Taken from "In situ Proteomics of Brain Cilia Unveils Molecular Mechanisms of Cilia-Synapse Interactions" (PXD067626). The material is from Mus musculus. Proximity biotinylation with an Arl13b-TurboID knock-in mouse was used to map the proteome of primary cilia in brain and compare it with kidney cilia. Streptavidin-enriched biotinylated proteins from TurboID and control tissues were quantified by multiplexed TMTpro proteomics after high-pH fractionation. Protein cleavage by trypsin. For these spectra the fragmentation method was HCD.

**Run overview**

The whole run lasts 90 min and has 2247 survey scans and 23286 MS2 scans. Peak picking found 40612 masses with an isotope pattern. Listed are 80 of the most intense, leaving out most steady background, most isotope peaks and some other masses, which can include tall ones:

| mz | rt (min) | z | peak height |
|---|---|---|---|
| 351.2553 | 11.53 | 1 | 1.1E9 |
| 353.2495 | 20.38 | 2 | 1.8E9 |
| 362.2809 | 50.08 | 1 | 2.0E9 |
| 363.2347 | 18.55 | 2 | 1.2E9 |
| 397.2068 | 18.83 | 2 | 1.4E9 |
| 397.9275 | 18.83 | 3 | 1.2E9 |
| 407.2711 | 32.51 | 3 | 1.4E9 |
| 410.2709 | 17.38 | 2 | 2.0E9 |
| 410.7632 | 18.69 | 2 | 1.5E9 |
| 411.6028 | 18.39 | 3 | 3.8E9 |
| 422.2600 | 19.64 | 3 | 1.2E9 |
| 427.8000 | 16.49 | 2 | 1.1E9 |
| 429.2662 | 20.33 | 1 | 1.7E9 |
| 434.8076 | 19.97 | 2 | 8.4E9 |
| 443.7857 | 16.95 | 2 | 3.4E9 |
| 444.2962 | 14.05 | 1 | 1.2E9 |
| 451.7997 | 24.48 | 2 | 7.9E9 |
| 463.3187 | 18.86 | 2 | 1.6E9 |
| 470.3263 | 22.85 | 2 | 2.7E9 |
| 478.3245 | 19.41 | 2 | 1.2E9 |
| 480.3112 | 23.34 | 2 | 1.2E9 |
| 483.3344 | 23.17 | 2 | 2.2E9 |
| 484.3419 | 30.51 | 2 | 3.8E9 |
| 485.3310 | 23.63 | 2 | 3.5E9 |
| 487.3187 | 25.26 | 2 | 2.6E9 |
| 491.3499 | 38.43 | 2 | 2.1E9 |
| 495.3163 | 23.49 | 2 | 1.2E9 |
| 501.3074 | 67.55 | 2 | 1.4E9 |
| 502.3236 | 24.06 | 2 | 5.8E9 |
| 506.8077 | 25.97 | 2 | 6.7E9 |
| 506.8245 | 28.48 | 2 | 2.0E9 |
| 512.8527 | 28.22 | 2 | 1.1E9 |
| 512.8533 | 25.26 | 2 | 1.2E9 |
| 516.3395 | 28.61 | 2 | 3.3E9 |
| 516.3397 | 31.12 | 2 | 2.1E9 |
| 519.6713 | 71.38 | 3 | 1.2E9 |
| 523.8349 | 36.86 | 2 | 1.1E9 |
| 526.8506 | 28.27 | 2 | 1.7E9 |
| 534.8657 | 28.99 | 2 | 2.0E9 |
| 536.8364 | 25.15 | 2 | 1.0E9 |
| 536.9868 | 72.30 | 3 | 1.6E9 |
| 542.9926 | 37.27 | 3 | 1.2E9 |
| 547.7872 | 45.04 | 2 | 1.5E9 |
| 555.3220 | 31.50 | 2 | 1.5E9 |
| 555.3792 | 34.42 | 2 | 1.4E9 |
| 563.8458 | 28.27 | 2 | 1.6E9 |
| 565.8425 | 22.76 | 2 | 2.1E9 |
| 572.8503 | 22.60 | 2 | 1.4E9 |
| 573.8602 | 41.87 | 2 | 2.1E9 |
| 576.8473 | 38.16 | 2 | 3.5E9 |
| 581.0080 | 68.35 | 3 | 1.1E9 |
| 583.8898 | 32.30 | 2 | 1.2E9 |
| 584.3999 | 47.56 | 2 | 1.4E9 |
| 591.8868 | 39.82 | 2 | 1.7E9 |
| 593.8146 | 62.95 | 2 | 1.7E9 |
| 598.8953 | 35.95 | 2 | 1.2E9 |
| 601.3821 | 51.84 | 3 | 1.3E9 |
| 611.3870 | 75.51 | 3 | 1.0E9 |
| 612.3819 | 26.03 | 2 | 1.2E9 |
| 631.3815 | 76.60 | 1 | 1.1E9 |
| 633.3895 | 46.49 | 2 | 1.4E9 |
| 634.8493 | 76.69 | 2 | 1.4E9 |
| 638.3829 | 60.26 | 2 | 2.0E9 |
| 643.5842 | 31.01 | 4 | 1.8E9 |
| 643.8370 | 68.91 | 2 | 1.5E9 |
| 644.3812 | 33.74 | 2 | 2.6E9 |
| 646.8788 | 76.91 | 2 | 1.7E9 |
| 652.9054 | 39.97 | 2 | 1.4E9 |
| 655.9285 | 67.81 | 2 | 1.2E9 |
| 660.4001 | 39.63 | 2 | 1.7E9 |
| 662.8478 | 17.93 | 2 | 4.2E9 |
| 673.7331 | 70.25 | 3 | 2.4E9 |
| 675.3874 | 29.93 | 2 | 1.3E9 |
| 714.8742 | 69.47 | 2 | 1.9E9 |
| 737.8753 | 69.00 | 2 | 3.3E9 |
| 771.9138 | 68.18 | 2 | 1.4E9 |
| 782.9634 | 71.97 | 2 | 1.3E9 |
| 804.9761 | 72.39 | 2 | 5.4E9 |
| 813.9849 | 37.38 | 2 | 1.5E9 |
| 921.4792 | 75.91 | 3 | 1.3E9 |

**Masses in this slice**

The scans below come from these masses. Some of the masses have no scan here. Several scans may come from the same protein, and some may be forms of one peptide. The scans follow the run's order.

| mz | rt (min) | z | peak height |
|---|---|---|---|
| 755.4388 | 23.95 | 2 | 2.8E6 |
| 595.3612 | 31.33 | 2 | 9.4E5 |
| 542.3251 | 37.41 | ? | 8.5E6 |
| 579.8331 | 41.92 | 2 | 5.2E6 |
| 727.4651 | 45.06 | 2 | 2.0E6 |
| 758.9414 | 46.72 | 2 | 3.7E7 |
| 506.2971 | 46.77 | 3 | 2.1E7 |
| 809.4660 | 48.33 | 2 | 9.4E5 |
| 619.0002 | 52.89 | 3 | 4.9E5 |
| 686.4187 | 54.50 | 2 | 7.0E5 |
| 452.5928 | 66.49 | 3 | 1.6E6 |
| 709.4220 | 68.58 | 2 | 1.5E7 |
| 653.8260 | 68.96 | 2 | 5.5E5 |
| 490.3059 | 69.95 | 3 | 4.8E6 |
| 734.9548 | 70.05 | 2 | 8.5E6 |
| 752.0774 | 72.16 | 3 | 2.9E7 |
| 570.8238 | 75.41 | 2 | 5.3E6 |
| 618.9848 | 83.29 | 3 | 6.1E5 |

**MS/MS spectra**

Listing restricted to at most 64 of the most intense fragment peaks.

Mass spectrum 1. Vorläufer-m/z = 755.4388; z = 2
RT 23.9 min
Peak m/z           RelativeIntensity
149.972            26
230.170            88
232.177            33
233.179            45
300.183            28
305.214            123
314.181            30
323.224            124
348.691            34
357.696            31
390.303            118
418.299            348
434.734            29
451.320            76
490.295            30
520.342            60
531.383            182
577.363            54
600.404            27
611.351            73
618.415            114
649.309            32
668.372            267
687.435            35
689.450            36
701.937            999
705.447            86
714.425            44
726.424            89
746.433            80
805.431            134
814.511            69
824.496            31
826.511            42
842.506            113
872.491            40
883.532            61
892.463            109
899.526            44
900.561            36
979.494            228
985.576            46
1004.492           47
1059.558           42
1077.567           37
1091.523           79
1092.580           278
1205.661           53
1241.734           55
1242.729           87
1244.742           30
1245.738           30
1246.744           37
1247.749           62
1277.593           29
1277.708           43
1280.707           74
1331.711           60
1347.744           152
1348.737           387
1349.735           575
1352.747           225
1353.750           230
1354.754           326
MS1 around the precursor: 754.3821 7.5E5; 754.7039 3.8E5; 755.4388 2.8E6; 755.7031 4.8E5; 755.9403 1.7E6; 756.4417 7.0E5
Sequence: [+304.2071]-IISSHGC[+57.0215]K[+304.2071]
Confidence: 0.99
Competing matches: none found
Source protein: Sodium/potassium-transporting ATPase subunit alpha-2 (Atp1a2, Q6PIE5)
Fragment ions:
  305.214 cleaved tag
  390.303 a1+
  418.299 b1+
  451.320 y1+
  531.383 b2+
  600.404 b3-H2O+
  611.351 y2+
  618.415 b3+
  668.372 y3+
  687.435 b4-H2O+
  705.447 b4+
  746.433 parent-H2O++
  805.431 y4+
  814.511 a5+
  824.496 b5-H2O+
  842.506 b5+
  892.463 y5+
  899.526 b6+
  979.494 y6+
  1059.558 b7+
  1092.580 y7+

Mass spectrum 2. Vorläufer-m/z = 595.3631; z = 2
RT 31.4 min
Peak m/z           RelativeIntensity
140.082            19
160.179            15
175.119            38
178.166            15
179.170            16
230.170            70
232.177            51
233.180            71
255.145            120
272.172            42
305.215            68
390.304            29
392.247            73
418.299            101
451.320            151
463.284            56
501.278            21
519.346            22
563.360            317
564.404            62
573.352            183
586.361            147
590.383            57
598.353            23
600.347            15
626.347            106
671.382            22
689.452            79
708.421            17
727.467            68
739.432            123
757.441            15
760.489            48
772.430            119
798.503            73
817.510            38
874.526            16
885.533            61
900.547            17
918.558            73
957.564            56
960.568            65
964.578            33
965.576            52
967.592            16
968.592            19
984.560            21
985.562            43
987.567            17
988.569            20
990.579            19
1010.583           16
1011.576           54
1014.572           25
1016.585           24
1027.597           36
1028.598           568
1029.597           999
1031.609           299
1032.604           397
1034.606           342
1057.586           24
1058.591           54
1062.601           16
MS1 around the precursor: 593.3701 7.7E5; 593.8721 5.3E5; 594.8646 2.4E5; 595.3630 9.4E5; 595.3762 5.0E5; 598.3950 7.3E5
Sequence: [+304.2071]-LTAVAGTPR
Confidence: 0.99
Competing matches: none found
Source protein: Neurochondrin (Ncdn, Q9Z0E0)
Fragment ions:
  175.119 y1+
  255.145 y2-NH3+
  272.172 y2+
  305.215 cleaved tag
  390.304 a1+
  418.299 b1+
  501.278 y5+
  519.346 b2+
  586.361 parent-H2O++
  590.383 b3+
  600.347 y6+
  671.382 y7+
  689.452 b4+
  760.489 b5+
  772.430 y8+
  817.510 b6+
  900.547 b7-H2O+
  918.558 b7+

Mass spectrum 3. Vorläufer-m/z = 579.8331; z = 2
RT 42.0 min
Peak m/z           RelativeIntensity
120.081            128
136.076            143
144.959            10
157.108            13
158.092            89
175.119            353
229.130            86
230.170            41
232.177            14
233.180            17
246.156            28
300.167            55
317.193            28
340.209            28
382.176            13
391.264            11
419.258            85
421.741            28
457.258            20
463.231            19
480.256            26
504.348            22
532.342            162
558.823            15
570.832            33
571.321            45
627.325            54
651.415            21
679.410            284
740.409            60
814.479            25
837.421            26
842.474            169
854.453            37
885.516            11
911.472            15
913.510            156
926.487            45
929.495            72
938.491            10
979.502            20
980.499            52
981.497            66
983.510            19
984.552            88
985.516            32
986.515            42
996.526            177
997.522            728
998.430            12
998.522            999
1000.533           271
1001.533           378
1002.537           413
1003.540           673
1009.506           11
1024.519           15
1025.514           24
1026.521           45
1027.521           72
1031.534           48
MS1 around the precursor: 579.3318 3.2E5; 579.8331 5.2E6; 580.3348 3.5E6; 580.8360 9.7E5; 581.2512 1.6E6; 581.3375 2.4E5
Sequence: [+304.2071]-NIFYAAR
Confidence: 0.99
Competing matches: none found
Source protein: Atlastin-2 (Atl2, Q6PA06)
Fragment ions:
  120.081 imm. F
  136.076 imm. Y
  157.108 y1-H2O+
  158.092 y1-NH3+
  175.119 y1+
  229.130 y2-NH3+
  246.156 y2+
  300.167 y3-NH3+
  317.193 y3+
  382.176 int. FYA
  391.264 a1+
  419.258 b1+
  463.231 y4-NH3+
  480.256 y4+
  504.348 a2+
  532.342 b2+
  570.832 parent-H2O++
  571.321 parent-NH3++
  627.325 y5+
  651.415 a3+
  679.410 b3+
  740.409 y6+
  814.479 a4+
  842.474 b4+
  885.516 a5+
  913.510 b5+
  984.552 b6+

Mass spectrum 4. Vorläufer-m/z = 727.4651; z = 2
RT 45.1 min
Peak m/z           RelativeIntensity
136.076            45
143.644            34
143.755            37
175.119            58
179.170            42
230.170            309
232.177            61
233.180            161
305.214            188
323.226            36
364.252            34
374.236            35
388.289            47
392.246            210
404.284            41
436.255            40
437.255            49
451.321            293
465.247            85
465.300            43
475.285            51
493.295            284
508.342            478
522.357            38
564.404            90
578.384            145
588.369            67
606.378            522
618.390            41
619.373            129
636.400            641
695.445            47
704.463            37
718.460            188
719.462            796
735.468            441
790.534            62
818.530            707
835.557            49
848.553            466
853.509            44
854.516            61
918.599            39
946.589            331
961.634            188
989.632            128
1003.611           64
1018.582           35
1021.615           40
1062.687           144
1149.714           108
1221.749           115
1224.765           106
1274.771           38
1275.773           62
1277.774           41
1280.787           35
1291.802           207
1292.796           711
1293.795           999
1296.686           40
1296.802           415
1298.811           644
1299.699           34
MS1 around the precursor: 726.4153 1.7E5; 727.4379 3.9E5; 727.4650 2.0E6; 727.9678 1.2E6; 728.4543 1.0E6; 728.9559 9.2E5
Sequence: [+304.2071]-STILVQGK[+304.2071]
Confidence: 0.99
Competing matches: none found
Source protein: Sodium/potassium-transporting ATPase subunit alpha-2 (Atp1a2, Q6PIE5)
Fragment ions:
  305.214 cleaved tag
  364.252 a1+
  392.246 b1+
  451.321 y1+
  465.300 a2+
  475.285 b2-H2O+
  493.295 b2+
  508.342 y2+
  578.384 a3+
  588.369 b3-H2O+
  606.378 b3+
  618.390 y3-H2O+
  619.373 y3-NH3+
  636.400 y3+
  718.460 parent-H2O++
  719.462 b4+
  735.468 y4+
  790.534 a5+
  818.530 b5+
  848.553 y5+
  918.599 a6+
  946.589 b6+
  961.634 y6+
  1003.611 b7+
  1062.687 y7+

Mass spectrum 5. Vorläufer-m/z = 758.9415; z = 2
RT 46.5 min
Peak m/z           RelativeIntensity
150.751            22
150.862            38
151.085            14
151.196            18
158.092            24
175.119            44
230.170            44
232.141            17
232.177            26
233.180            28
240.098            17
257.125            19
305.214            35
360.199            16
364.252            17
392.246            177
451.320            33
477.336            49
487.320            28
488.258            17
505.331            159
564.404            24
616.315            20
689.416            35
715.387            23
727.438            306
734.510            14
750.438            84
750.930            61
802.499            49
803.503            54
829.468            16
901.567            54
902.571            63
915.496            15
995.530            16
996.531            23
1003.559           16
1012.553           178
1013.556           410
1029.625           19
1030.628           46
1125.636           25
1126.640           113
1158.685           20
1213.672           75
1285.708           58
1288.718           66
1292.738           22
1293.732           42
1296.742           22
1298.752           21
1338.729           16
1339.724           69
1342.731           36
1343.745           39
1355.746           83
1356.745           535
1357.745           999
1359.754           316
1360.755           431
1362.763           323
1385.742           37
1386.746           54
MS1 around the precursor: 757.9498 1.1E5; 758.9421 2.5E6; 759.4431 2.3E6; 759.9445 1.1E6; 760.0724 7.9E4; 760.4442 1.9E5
Sequence: [+304.2071]-SLPSLVQQQGR
Confidence: 0.99
Competing matches: none found
Source protein: Neurochondrin (Ncdn, Q9Z0E0)
Fragment ions:
  158.092 y1-NH3+
  175.119 y1+
  232.141 y2+
  305.214 cleaved tag
  360.199 y3+
  364.252 a1+
  392.246 b1+
  477.336 a2+
  487.320 b2-H2O+
  488.258 y4+
  505.331 b2+
  616.315 y5+
  689.416 b4+
  715.387 y6+
  802.499 b5+
  901.567 b6+
  915.496 y8+
  995.530 y9-NH3+
  1012.553 y9+
  1029.625 b7+
  1125.636 y10+

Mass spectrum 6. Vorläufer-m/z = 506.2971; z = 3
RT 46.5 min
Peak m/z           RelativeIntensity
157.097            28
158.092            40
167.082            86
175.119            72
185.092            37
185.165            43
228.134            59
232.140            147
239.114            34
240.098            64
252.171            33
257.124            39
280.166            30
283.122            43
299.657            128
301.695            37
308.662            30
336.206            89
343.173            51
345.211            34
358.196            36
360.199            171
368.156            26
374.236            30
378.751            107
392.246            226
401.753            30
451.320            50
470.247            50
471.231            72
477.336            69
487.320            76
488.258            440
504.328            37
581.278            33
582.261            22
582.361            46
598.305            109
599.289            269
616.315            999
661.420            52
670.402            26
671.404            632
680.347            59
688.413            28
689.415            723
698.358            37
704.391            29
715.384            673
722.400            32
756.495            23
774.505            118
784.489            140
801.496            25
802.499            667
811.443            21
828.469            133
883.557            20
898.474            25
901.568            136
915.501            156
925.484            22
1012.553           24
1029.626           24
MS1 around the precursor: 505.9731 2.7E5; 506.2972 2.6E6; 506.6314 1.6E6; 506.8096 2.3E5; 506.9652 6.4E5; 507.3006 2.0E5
Same neutral mass as scan 5, in a different charge state and at about the same time. Recurring here: scan 5's y1+, y2+, y3+, y4+, y5+, y6+, y8+ and y9+.
Sequence: [+304.2071]-SLPSLVQQQGR
Confidence: 0.99
Competing matches: none found
Source protein: Neurochondrin (Ncdn, Q9Z0E0)
Fragment ions:
  157.097 int. PS-CO
  158.092 y1-NH3+
  167.082 int. PS-H2O
  175.119 y1+
  185.092 int. PS
  228.134 int. VQ
  232.140 y2+
  257.124 int. QQ
  308.662 y5++
  343.173 y3-NH3+
  358.196 y6++
  360.199 y3+
  392.246 b1+
  470.247 y4-H2O+
  471.231 y4-NH3+
  477.336 a2+
  487.320 b2-H2O+
  488.258 y4+
  599.289 y5-NH3+
  616.315 y5+
  661.420 a4+
  671.404 b4-H2O+
  689.415 b4+
  698.358 y6-NH3+
  715.384 y6+
  774.505 a5+
  784.489 b5-H2O+
  802.499 b5+
  811.443 y7-NH3+
  828.469 y7+
  883.557 b6-H2O+
  898.474 y8-NH3+
  901.568 b6+
  915.501 y8+
  1012.553 y9+
  1029.626 b7+

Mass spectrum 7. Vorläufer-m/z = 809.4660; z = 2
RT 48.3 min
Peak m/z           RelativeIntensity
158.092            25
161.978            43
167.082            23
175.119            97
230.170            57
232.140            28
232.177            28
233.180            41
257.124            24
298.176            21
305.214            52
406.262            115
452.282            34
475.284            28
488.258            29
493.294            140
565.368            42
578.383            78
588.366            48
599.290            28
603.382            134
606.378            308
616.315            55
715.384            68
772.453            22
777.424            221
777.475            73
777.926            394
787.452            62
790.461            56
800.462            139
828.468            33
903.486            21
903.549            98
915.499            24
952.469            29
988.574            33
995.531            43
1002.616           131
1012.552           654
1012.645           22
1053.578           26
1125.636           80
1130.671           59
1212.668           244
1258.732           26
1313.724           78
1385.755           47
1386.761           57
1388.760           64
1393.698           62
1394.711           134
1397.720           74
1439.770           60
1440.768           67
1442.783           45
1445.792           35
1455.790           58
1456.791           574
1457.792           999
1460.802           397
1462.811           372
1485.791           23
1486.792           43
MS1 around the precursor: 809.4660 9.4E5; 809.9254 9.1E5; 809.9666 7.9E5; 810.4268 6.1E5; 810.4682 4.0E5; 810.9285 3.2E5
Compared with scan 6, the neutral mass is about 101.05 Da heavier. The peaks in common include scan 6's y1+, y2+, y4+, y5+, y6+, y7+, y8+ and y9+. Moved by the same mass: scan 6's b1+ to 493.294 (b2+ here), b4+ to 790.461 (b5+ here), b5+ to 903.549 (b6+ here), b6+ to 1002.616 (b7+ here), b7+ to 1130.671 (b8+ here).
Sequence: [+304.2071]-TSLPSLVQQQGR
Confidence: 0.99
Competing matches: none found
Source protein: Neurochondrin (Ncdn, Q9Z0E0)
Fragment ions:
  158.092 y1-NH3+
  175.119 y1+
  232.140 y2+
  298.176 int. SLP
  305.214 cleaved tag
  406.262 b1+
  475.284 b2-H2O+
  488.258 y4+
  493.294 b2+
  578.383 a3+
  588.366 b3-H2O+
  599.290 y5-NH3+
  606.378 b3+
  616.315 y5+
  715.384 y6+
  772.453 b5-H2O+
  790.461 b5+
  800.462 parent-H2O++
  828.468 y7+
  903.549 b6+
  915.499 y8+
  995.531 y9-NH3+
  1002.616 b7+
  1012.552 y9+
  1125.636 y10+
  1130.671 b8+
  1212.668 y11+
  1258.732 b9+

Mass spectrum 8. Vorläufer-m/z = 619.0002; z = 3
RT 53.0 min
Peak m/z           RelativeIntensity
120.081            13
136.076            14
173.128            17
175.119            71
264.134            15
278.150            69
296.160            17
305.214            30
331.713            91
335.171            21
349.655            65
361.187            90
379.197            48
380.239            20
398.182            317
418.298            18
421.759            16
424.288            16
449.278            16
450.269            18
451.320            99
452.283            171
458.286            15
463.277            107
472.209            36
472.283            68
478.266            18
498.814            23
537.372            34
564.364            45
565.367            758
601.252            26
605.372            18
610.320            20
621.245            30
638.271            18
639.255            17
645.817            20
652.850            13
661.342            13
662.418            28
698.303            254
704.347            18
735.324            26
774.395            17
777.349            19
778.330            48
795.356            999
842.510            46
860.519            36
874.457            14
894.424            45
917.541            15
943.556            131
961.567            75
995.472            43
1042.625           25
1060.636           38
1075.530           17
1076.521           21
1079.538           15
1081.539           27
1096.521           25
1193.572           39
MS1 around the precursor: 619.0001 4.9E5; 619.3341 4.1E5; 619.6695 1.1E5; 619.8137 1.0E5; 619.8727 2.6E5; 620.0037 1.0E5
Sequence: [+304.2071]-FLPPTTVPPEC[+57.0215]HR
Confidence: 0.99
Competing matches: none found
Source protein: Neurochondrin (Ncdn, Q9Z0E0)
Fragment ions:
  120.081 imm. F
  175.119 y1+
  278.150 int. PPT-H2O
  296.160 int. PPT
  305.214 cleaved tag
  349.655 y5++
  398.182 y6++
  424.288 a1+
  452.283 b1+
  472.209 y3+
  537.372 a2+
  565.367 b2+
  601.252 y4+
  621.245 int. PPEC[+57.0215]H
  645.817 y11++
  662.418 b3+
  698.303 y5+
  777.349 y6-H2O+
  778.330 y6-NH3+
  795.356 y6+
  842.510 b5-H2O+
  860.519 b5+
  894.424 y7+
  943.556 b6-H2O+
  961.567 b6+
  995.472 y8+
  1042.625 b7-H2O+
  1060.636 b7+
  1096.521 y9+
  1193.572 y10+

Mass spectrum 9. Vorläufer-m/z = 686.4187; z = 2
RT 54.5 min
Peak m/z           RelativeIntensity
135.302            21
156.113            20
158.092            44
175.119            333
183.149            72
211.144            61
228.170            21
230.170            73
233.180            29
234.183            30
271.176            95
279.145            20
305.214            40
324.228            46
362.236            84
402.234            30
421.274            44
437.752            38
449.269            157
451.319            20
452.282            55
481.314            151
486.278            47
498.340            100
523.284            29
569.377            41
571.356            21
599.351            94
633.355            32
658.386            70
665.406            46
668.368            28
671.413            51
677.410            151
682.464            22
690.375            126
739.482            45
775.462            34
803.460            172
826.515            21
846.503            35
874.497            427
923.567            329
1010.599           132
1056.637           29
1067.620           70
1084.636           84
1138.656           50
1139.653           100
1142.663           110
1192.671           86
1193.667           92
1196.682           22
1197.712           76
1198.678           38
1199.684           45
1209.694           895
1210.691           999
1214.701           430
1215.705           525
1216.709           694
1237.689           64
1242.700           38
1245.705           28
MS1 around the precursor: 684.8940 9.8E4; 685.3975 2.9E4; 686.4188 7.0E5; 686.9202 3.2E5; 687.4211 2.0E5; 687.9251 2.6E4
Sequence: [+304.2071]-GSPSGLAPILR
Confidence: 0.99
Competing matches: none found
Source protein: Anion exchange protein 3 (Slc4a3, P16283)
Fragment ions:
  158.092 y1-NH3+
  175.119 y1+
  271.176 y2-NH3+
  305.214 cleaved tag
  324.228 int. PIL
  362.236 b1+
  421.274 a2+
  449.269 b2+
  481.314 y4-NH3+
  498.340 y4+
  523.284 int. PSGLAP
  569.377 y5+
  633.355 b4+
  677.410 parent-H2O++
  682.464 y6+
  690.375 b5+
  739.482 y7+
  775.462 a6+
  803.460 b6+
  826.515 y8+
  846.503 a7+
  874.497 b7+
  923.567 y9+
  1010.599 y10+
  1056.637 a9+
  1084.636 b9+
  1197.712 b10+

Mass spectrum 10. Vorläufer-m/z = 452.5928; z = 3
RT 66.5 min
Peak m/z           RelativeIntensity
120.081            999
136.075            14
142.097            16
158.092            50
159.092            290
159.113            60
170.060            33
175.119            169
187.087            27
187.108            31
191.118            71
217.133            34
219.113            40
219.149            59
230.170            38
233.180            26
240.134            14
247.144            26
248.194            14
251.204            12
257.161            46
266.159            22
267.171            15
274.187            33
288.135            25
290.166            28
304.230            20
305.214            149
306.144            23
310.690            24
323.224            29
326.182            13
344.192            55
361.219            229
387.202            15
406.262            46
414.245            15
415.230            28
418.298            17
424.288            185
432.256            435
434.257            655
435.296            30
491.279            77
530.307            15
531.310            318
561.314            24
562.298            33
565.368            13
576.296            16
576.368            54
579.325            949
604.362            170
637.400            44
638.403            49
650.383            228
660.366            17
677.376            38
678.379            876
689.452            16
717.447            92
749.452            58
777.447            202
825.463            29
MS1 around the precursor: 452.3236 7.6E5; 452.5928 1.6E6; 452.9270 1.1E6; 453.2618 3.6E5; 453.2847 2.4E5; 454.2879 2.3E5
Sequence: [+304.2071]-EPFVFASVR
Confidence: 0.99
Competing matches: none found
Source protein: Neurochondrin (Ncdn, Q9Z0E0)
Fragment ions:
  120.081 imm. F
  158.092 y1-NH3+
  159.113 int. SV-CO
  175.119 y1+
  187.108 int. SV
  191.118 int. FA-CO
  219.113 int. FA
  219.149 int. FV-CO
  247.144 int. FV
  257.161 y2-NH3+
  274.187 y2+
  288.135 int. FAS-H2O
  290.166 y5++
  305.214 cleaved tag
  306.144 int. FAS
  344.192 y3-NH3+
  361.219 y3+
  406.262 a1+
  414.245 y4-H2O+
  415.230 y4-NH3+
  432.256 y4+
  434.257 b1+
  531.310 b2+
  561.314 y5-H2O+
  562.298 y5-NH3+
  579.325 y5+
  650.383 a3+
  660.366 b3-H2O+
  678.379 b3+
  749.452 a4+
  777.447 b4+
  825.463 y7+

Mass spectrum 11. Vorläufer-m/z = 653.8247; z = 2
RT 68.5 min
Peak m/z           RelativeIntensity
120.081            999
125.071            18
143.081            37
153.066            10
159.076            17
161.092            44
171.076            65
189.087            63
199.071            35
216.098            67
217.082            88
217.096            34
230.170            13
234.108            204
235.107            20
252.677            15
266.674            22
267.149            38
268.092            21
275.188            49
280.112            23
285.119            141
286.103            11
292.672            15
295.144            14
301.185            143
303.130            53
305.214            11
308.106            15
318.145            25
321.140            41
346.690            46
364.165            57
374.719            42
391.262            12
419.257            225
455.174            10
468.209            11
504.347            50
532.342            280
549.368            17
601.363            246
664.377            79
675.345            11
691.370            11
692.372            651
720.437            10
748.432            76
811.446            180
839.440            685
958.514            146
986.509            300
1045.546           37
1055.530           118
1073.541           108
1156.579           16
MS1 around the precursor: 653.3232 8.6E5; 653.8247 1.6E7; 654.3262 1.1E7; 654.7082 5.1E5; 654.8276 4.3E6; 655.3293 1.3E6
Sequence: [+304.2071]-NIC[+57.0215]FFSTN
Confidence: 0.99
Competing matches: none found
Source protein: Sodium/potassium-transporting ATPase subunit alpha-2 (Atp1a2, Q6PIE5)
Fragment ions:
  120.081 imm. F
  161.092 int. ST-CO
  171.076 int. ST-H2O
  189.087 int. ST
  216.098 y2-H2O+
  217.082 y2-NH3+
  217.096 int. FS-H2O
  234.108 y2+
  235.107 int. FS
  267.149 int. FF-CO
  280.112 int. C[+57.0215]F-CO
  295.144 int. FF
  303.130 y3-H2O+
  305.214 cleaved tag
  308.106 int. C[+57.0215]F
  321.140 y3+
  391.262 a1+
  419.257 b1+
  455.174 int. C[+57.0215]FF
  468.209 y4+
  504.347 a2+
  532.342 b2+
  664.377 a3+
  675.345 b3-NH3+
  692.372 b3+
  811.446 a4+
  839.440 b4+
  958.514 a5+
  986.509 b5+
  1045.546 a6+
  1055.530 b6-H2O+
  1073.541 b6+
  1156.579 b7-H2O+

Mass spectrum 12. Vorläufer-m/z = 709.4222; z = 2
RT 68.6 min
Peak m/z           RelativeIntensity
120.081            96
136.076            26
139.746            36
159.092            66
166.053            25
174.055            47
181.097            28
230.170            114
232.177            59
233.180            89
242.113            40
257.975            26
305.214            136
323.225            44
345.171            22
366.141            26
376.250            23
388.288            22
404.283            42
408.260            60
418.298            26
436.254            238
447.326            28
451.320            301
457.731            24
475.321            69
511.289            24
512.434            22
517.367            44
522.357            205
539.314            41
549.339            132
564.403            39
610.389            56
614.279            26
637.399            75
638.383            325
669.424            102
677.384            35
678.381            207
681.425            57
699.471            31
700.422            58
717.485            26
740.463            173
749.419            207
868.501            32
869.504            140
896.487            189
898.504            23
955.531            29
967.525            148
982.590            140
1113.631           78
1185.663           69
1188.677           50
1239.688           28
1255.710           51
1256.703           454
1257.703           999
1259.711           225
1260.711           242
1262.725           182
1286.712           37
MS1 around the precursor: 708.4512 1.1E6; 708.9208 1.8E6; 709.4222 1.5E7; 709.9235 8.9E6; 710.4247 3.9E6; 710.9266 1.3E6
Sequence: [+304.2071]-MLEAFAK[+304.2071]
Confidence: 0.99
Competing matches: none found
Source protein: Peroxisomal carnitine O-octanoyltransferase (Crot, Q9DC50)
Fragment ions:
  120.081 imm. F
  305.214 cleaved tag
  408.260 a1+
  436.254 b1+
  451.320 y1+
  522.357 y2+
  549.339 b2+
  669.424 y3+
  678.381 b3+
  700.422 parent-H2O++
  740.463 y4+
  749.419 b4+
  869.504 y5+
  896.487 b5+
  967.525 b6+
  982.590 y6+

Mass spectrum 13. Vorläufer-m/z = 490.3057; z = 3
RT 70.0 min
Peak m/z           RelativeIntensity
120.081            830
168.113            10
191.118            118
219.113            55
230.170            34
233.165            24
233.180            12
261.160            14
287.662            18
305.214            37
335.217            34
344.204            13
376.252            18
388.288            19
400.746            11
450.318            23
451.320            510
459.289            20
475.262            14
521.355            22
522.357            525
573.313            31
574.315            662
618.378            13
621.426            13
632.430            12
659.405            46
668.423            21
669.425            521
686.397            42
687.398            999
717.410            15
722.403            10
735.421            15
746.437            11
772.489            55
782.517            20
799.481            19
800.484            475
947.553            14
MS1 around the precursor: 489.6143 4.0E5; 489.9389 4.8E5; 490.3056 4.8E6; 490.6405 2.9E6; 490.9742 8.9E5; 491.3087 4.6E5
Sequence: [+304.2071]-PGDLIFAK[+304.2071]
Confidence: 0.99
Competing matches: none found
Source protein: PC4 and SFRS1-interacting protein (Psip1, Q99JF8)
Fragment ions:
  120.081 imm. F
  191.118 int. FA-CO
  219.113 int. FA
  233.165 int. IF-CO
  261.160 int. IF
  305.214 cleaved tag
  335.217 y3++
  451.320 y1+
  459.289 b2+
  522.357 y2+
  574.315 b3+
  659.405 a4+
  669.425 y3+
  687.398 b4+
  772.489 a5+
  782.517 y4+
  800.484 b5+
  947.553 b6+

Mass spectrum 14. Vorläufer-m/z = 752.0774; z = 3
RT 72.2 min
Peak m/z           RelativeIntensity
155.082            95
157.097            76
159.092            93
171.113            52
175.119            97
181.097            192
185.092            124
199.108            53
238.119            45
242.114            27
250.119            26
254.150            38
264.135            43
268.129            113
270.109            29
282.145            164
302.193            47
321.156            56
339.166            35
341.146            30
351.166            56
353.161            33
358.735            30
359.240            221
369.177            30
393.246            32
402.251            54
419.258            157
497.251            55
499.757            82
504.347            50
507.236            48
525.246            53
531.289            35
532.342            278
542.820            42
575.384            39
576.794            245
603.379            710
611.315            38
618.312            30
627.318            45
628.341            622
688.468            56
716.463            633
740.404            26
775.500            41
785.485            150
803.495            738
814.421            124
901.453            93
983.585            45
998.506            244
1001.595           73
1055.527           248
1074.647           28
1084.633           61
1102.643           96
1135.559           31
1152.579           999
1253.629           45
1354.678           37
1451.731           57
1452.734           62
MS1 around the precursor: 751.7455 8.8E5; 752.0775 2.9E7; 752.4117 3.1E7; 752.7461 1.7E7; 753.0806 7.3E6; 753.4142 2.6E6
Sequence: [+304.2071]-NLAISPTTPGPSWPGDALR
Confidence: 0.99
Competing matches: none found
Source protein: Neurochondrin (Ncdn, Q9Z0E0)
Fragment ions:
  155.082 int. PG
  157.097 int. SP-CO
  159.092 imm. W
  171.113 int. PT-CO
  175.119 y1+
  181.097 int. PT-H2O
  185.092 int. SP
  199.108 int. PT
  242.114 int. GPS
  270.109 int. PGD
  339.166 int. PGPS
  341.146 int. PGDA
  359.240 y3+
  419.258 b1+
  499.757 y9++
  504.347 a2+
  525.246 int. PGPSW
  531.289 y5+
  532.342 b2+
  575.384 a3+
  576.794 y11++
  603.379 b3+
  611.315 y6-NH3+
  618.312 y12-H2O++
  627.318 y12++
  628.341 y6+
  688.468 a4+
  716.463 b4+
  775.500 a5+
  785.485 b5-H2O+
  803.495 b5+
  814.421 y7+
  901.453 y8+
  983.585 b7-H2O+
  998.506 y9+
  1001.595 b7+
  1055.527 y10+
  1074.647 a8+
  1084.633 b8-H2O+
  1102.643 b8+
  1135.559 y11-NH3+
  1152.579 y11+
  1253.629 y12+
  1354.678 y13+
  1451.731 y14+
  1452.734 y14+ 13C

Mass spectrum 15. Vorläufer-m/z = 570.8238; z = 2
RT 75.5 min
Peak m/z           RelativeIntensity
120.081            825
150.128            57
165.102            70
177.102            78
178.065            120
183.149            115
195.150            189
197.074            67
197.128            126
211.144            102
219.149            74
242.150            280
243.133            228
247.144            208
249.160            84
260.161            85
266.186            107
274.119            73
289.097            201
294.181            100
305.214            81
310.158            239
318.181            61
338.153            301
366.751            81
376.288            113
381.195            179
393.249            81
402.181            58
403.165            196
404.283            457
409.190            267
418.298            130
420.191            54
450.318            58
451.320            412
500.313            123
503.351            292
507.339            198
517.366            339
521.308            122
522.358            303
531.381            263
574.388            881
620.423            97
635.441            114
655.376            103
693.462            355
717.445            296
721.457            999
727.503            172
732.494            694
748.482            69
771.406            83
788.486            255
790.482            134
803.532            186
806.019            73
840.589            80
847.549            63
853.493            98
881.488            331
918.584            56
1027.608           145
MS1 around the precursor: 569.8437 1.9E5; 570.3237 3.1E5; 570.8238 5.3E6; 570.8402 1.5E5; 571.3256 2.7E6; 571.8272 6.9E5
Sequence: [+304.2071]-VLGFC[+57.0215]QL
Confidence: 0.95
Competing matches: none found
Source protein: Sodium/potassium-transporting ATPase subunit alpha-2 (Atp1a2, Q6PIE5) (or a close relative)
Fragment ions:
  120.081 imm. F
  242.150 y2-H2O+
  243.133 y2-NH3+
  260.161 y2+
  305.214 cleaved tag
  318.181 int. LGF
  376.288 a1+
  402.181 y3-H2O+
  403.165 y3-NH3+
  404.283 b1+
  420.191 y3+
  517.366 b2+
  574.388 b3+
  693.462 a4+
  721.457 b4+
  853.493 a5+
  881.488 b5+

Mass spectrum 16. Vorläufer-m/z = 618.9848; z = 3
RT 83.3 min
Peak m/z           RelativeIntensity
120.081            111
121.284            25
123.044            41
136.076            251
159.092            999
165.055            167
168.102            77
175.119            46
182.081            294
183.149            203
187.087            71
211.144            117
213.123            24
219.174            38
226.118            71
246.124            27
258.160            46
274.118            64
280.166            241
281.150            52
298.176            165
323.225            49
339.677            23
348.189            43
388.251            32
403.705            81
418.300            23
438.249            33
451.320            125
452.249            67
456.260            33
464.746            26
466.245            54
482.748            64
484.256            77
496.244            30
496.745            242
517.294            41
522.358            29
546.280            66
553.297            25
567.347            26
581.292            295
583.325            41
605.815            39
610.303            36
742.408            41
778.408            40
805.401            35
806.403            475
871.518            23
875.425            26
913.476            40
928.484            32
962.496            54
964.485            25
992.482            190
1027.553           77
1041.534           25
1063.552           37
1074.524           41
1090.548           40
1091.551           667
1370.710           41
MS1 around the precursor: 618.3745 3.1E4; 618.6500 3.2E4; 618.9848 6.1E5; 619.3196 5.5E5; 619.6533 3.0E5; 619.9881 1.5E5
Sequence: [+304.2071]-M[+15.9949]EPQWVPISWVY
Confidence: 0.99
Competing matches: none found
Source protein: Protein PALS2 (Pals2, Q9JLB0)
Fragment ions:
  136.076 imm. Y
  159.092 imm. W
  182.081 y1+
  183.149 int. PI-CO
  211.144 int. PI
  226.118 int. PQ
  246.124 int. SW-CO
  274.118 int. SW
  280.166 int. PIS-H2O
  281.150 y2+
  298.176 int. PIS
  452.249 b1+
  484.256 int. PISW
  517.294 b2-CH4SO+
  553.297 a2+
  581.292 b2+
  583.325 int. PISWV
  742.408 b4-CH4SO+
  778.408 a4+
  806.403 b4+
  928.484 b5-CH4SO+
  964.485 a5+
  992.482 b5+
  1027.553 b6-CH4SO+
  1063.552 a6+
  1074.524 b6-NH3+
  1091.551 b6+
  1370.710 b9-H2O+

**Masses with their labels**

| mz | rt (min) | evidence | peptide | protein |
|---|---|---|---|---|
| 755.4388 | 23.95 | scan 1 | [+304.2071]-IISSHGC[+57.0215]K[+304.2071] | Atp1a2 |
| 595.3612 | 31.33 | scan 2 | [+304.2071]-LTAVAGTPR | Ncdn |
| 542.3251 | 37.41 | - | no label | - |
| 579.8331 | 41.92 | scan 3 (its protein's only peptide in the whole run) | [+304.2071]-NIFYAAR | Atl2 (rests on one peptide) |
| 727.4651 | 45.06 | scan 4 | [+304.2071]-STILVQGK[+304.2071] | Atp1a2 |
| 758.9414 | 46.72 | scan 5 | [+304.2071]-SLPSLVQQQGR | Ncdn |
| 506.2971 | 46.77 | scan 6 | [+304.2071]-SLPSLVQQQGR | Ncdn |
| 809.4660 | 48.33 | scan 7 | [+304.2071]-TSLPSLVQQQGR | Ncdn |
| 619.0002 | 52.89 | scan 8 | [+304.2071]-FLPPTTVPPEC[+57.0215]HR | Ncdn |
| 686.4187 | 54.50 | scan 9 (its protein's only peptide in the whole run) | [+304.2071]-GSPSGLAPILR | Slc4a3 (rests on one peptide) |
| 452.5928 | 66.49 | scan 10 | [+304.2071]-EPFVFASVR | Ncdn |
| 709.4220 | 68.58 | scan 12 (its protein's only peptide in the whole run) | [+304.2071]-MLEAFAK[+304.2071] | Crot (rests on one peptide) |
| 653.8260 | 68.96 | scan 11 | [+304.2071]-NIC[+57.0215]FFSTN | Atp1a2 |
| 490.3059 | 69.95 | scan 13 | [+304.2071]-PGDLIFAK[+304.2071] | Psip1 |
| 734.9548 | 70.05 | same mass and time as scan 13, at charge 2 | [+304.2071]-PGDLIFAK[+304.2071] | Psip1 |
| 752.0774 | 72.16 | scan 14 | [+304.2071]-NLAISPTTPGPSWPGDALR | Ncdn |
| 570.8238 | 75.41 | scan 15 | [+304.2071]-VLGFC[+57.0215]QL | Atp1a2 (or a close relative) |
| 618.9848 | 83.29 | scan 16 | [+304.2071]-M[+15.9949]EPQWVPISWVY | Pals2 |

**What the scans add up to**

- Scans 1, 4, 11 and 15: 4 peptides of Sodium/potassium-transporting ATPase subunit alpha-2 (Atp1a2, Q6PIE5). These scans cover residues 203-210, 239-246, 516-523 and 549-555 of its 1020 residues. 1 of the peptides could also come from a close relative.
- Scans 2, 5, 6, 7, 8, 10 and 14: 6 peptides of Neurochondrin (Ncdn, Q9Z0E0). These scans cover residues 159-167, 247-259, 389-397, 444-462 and 551-562 of its 729 residues.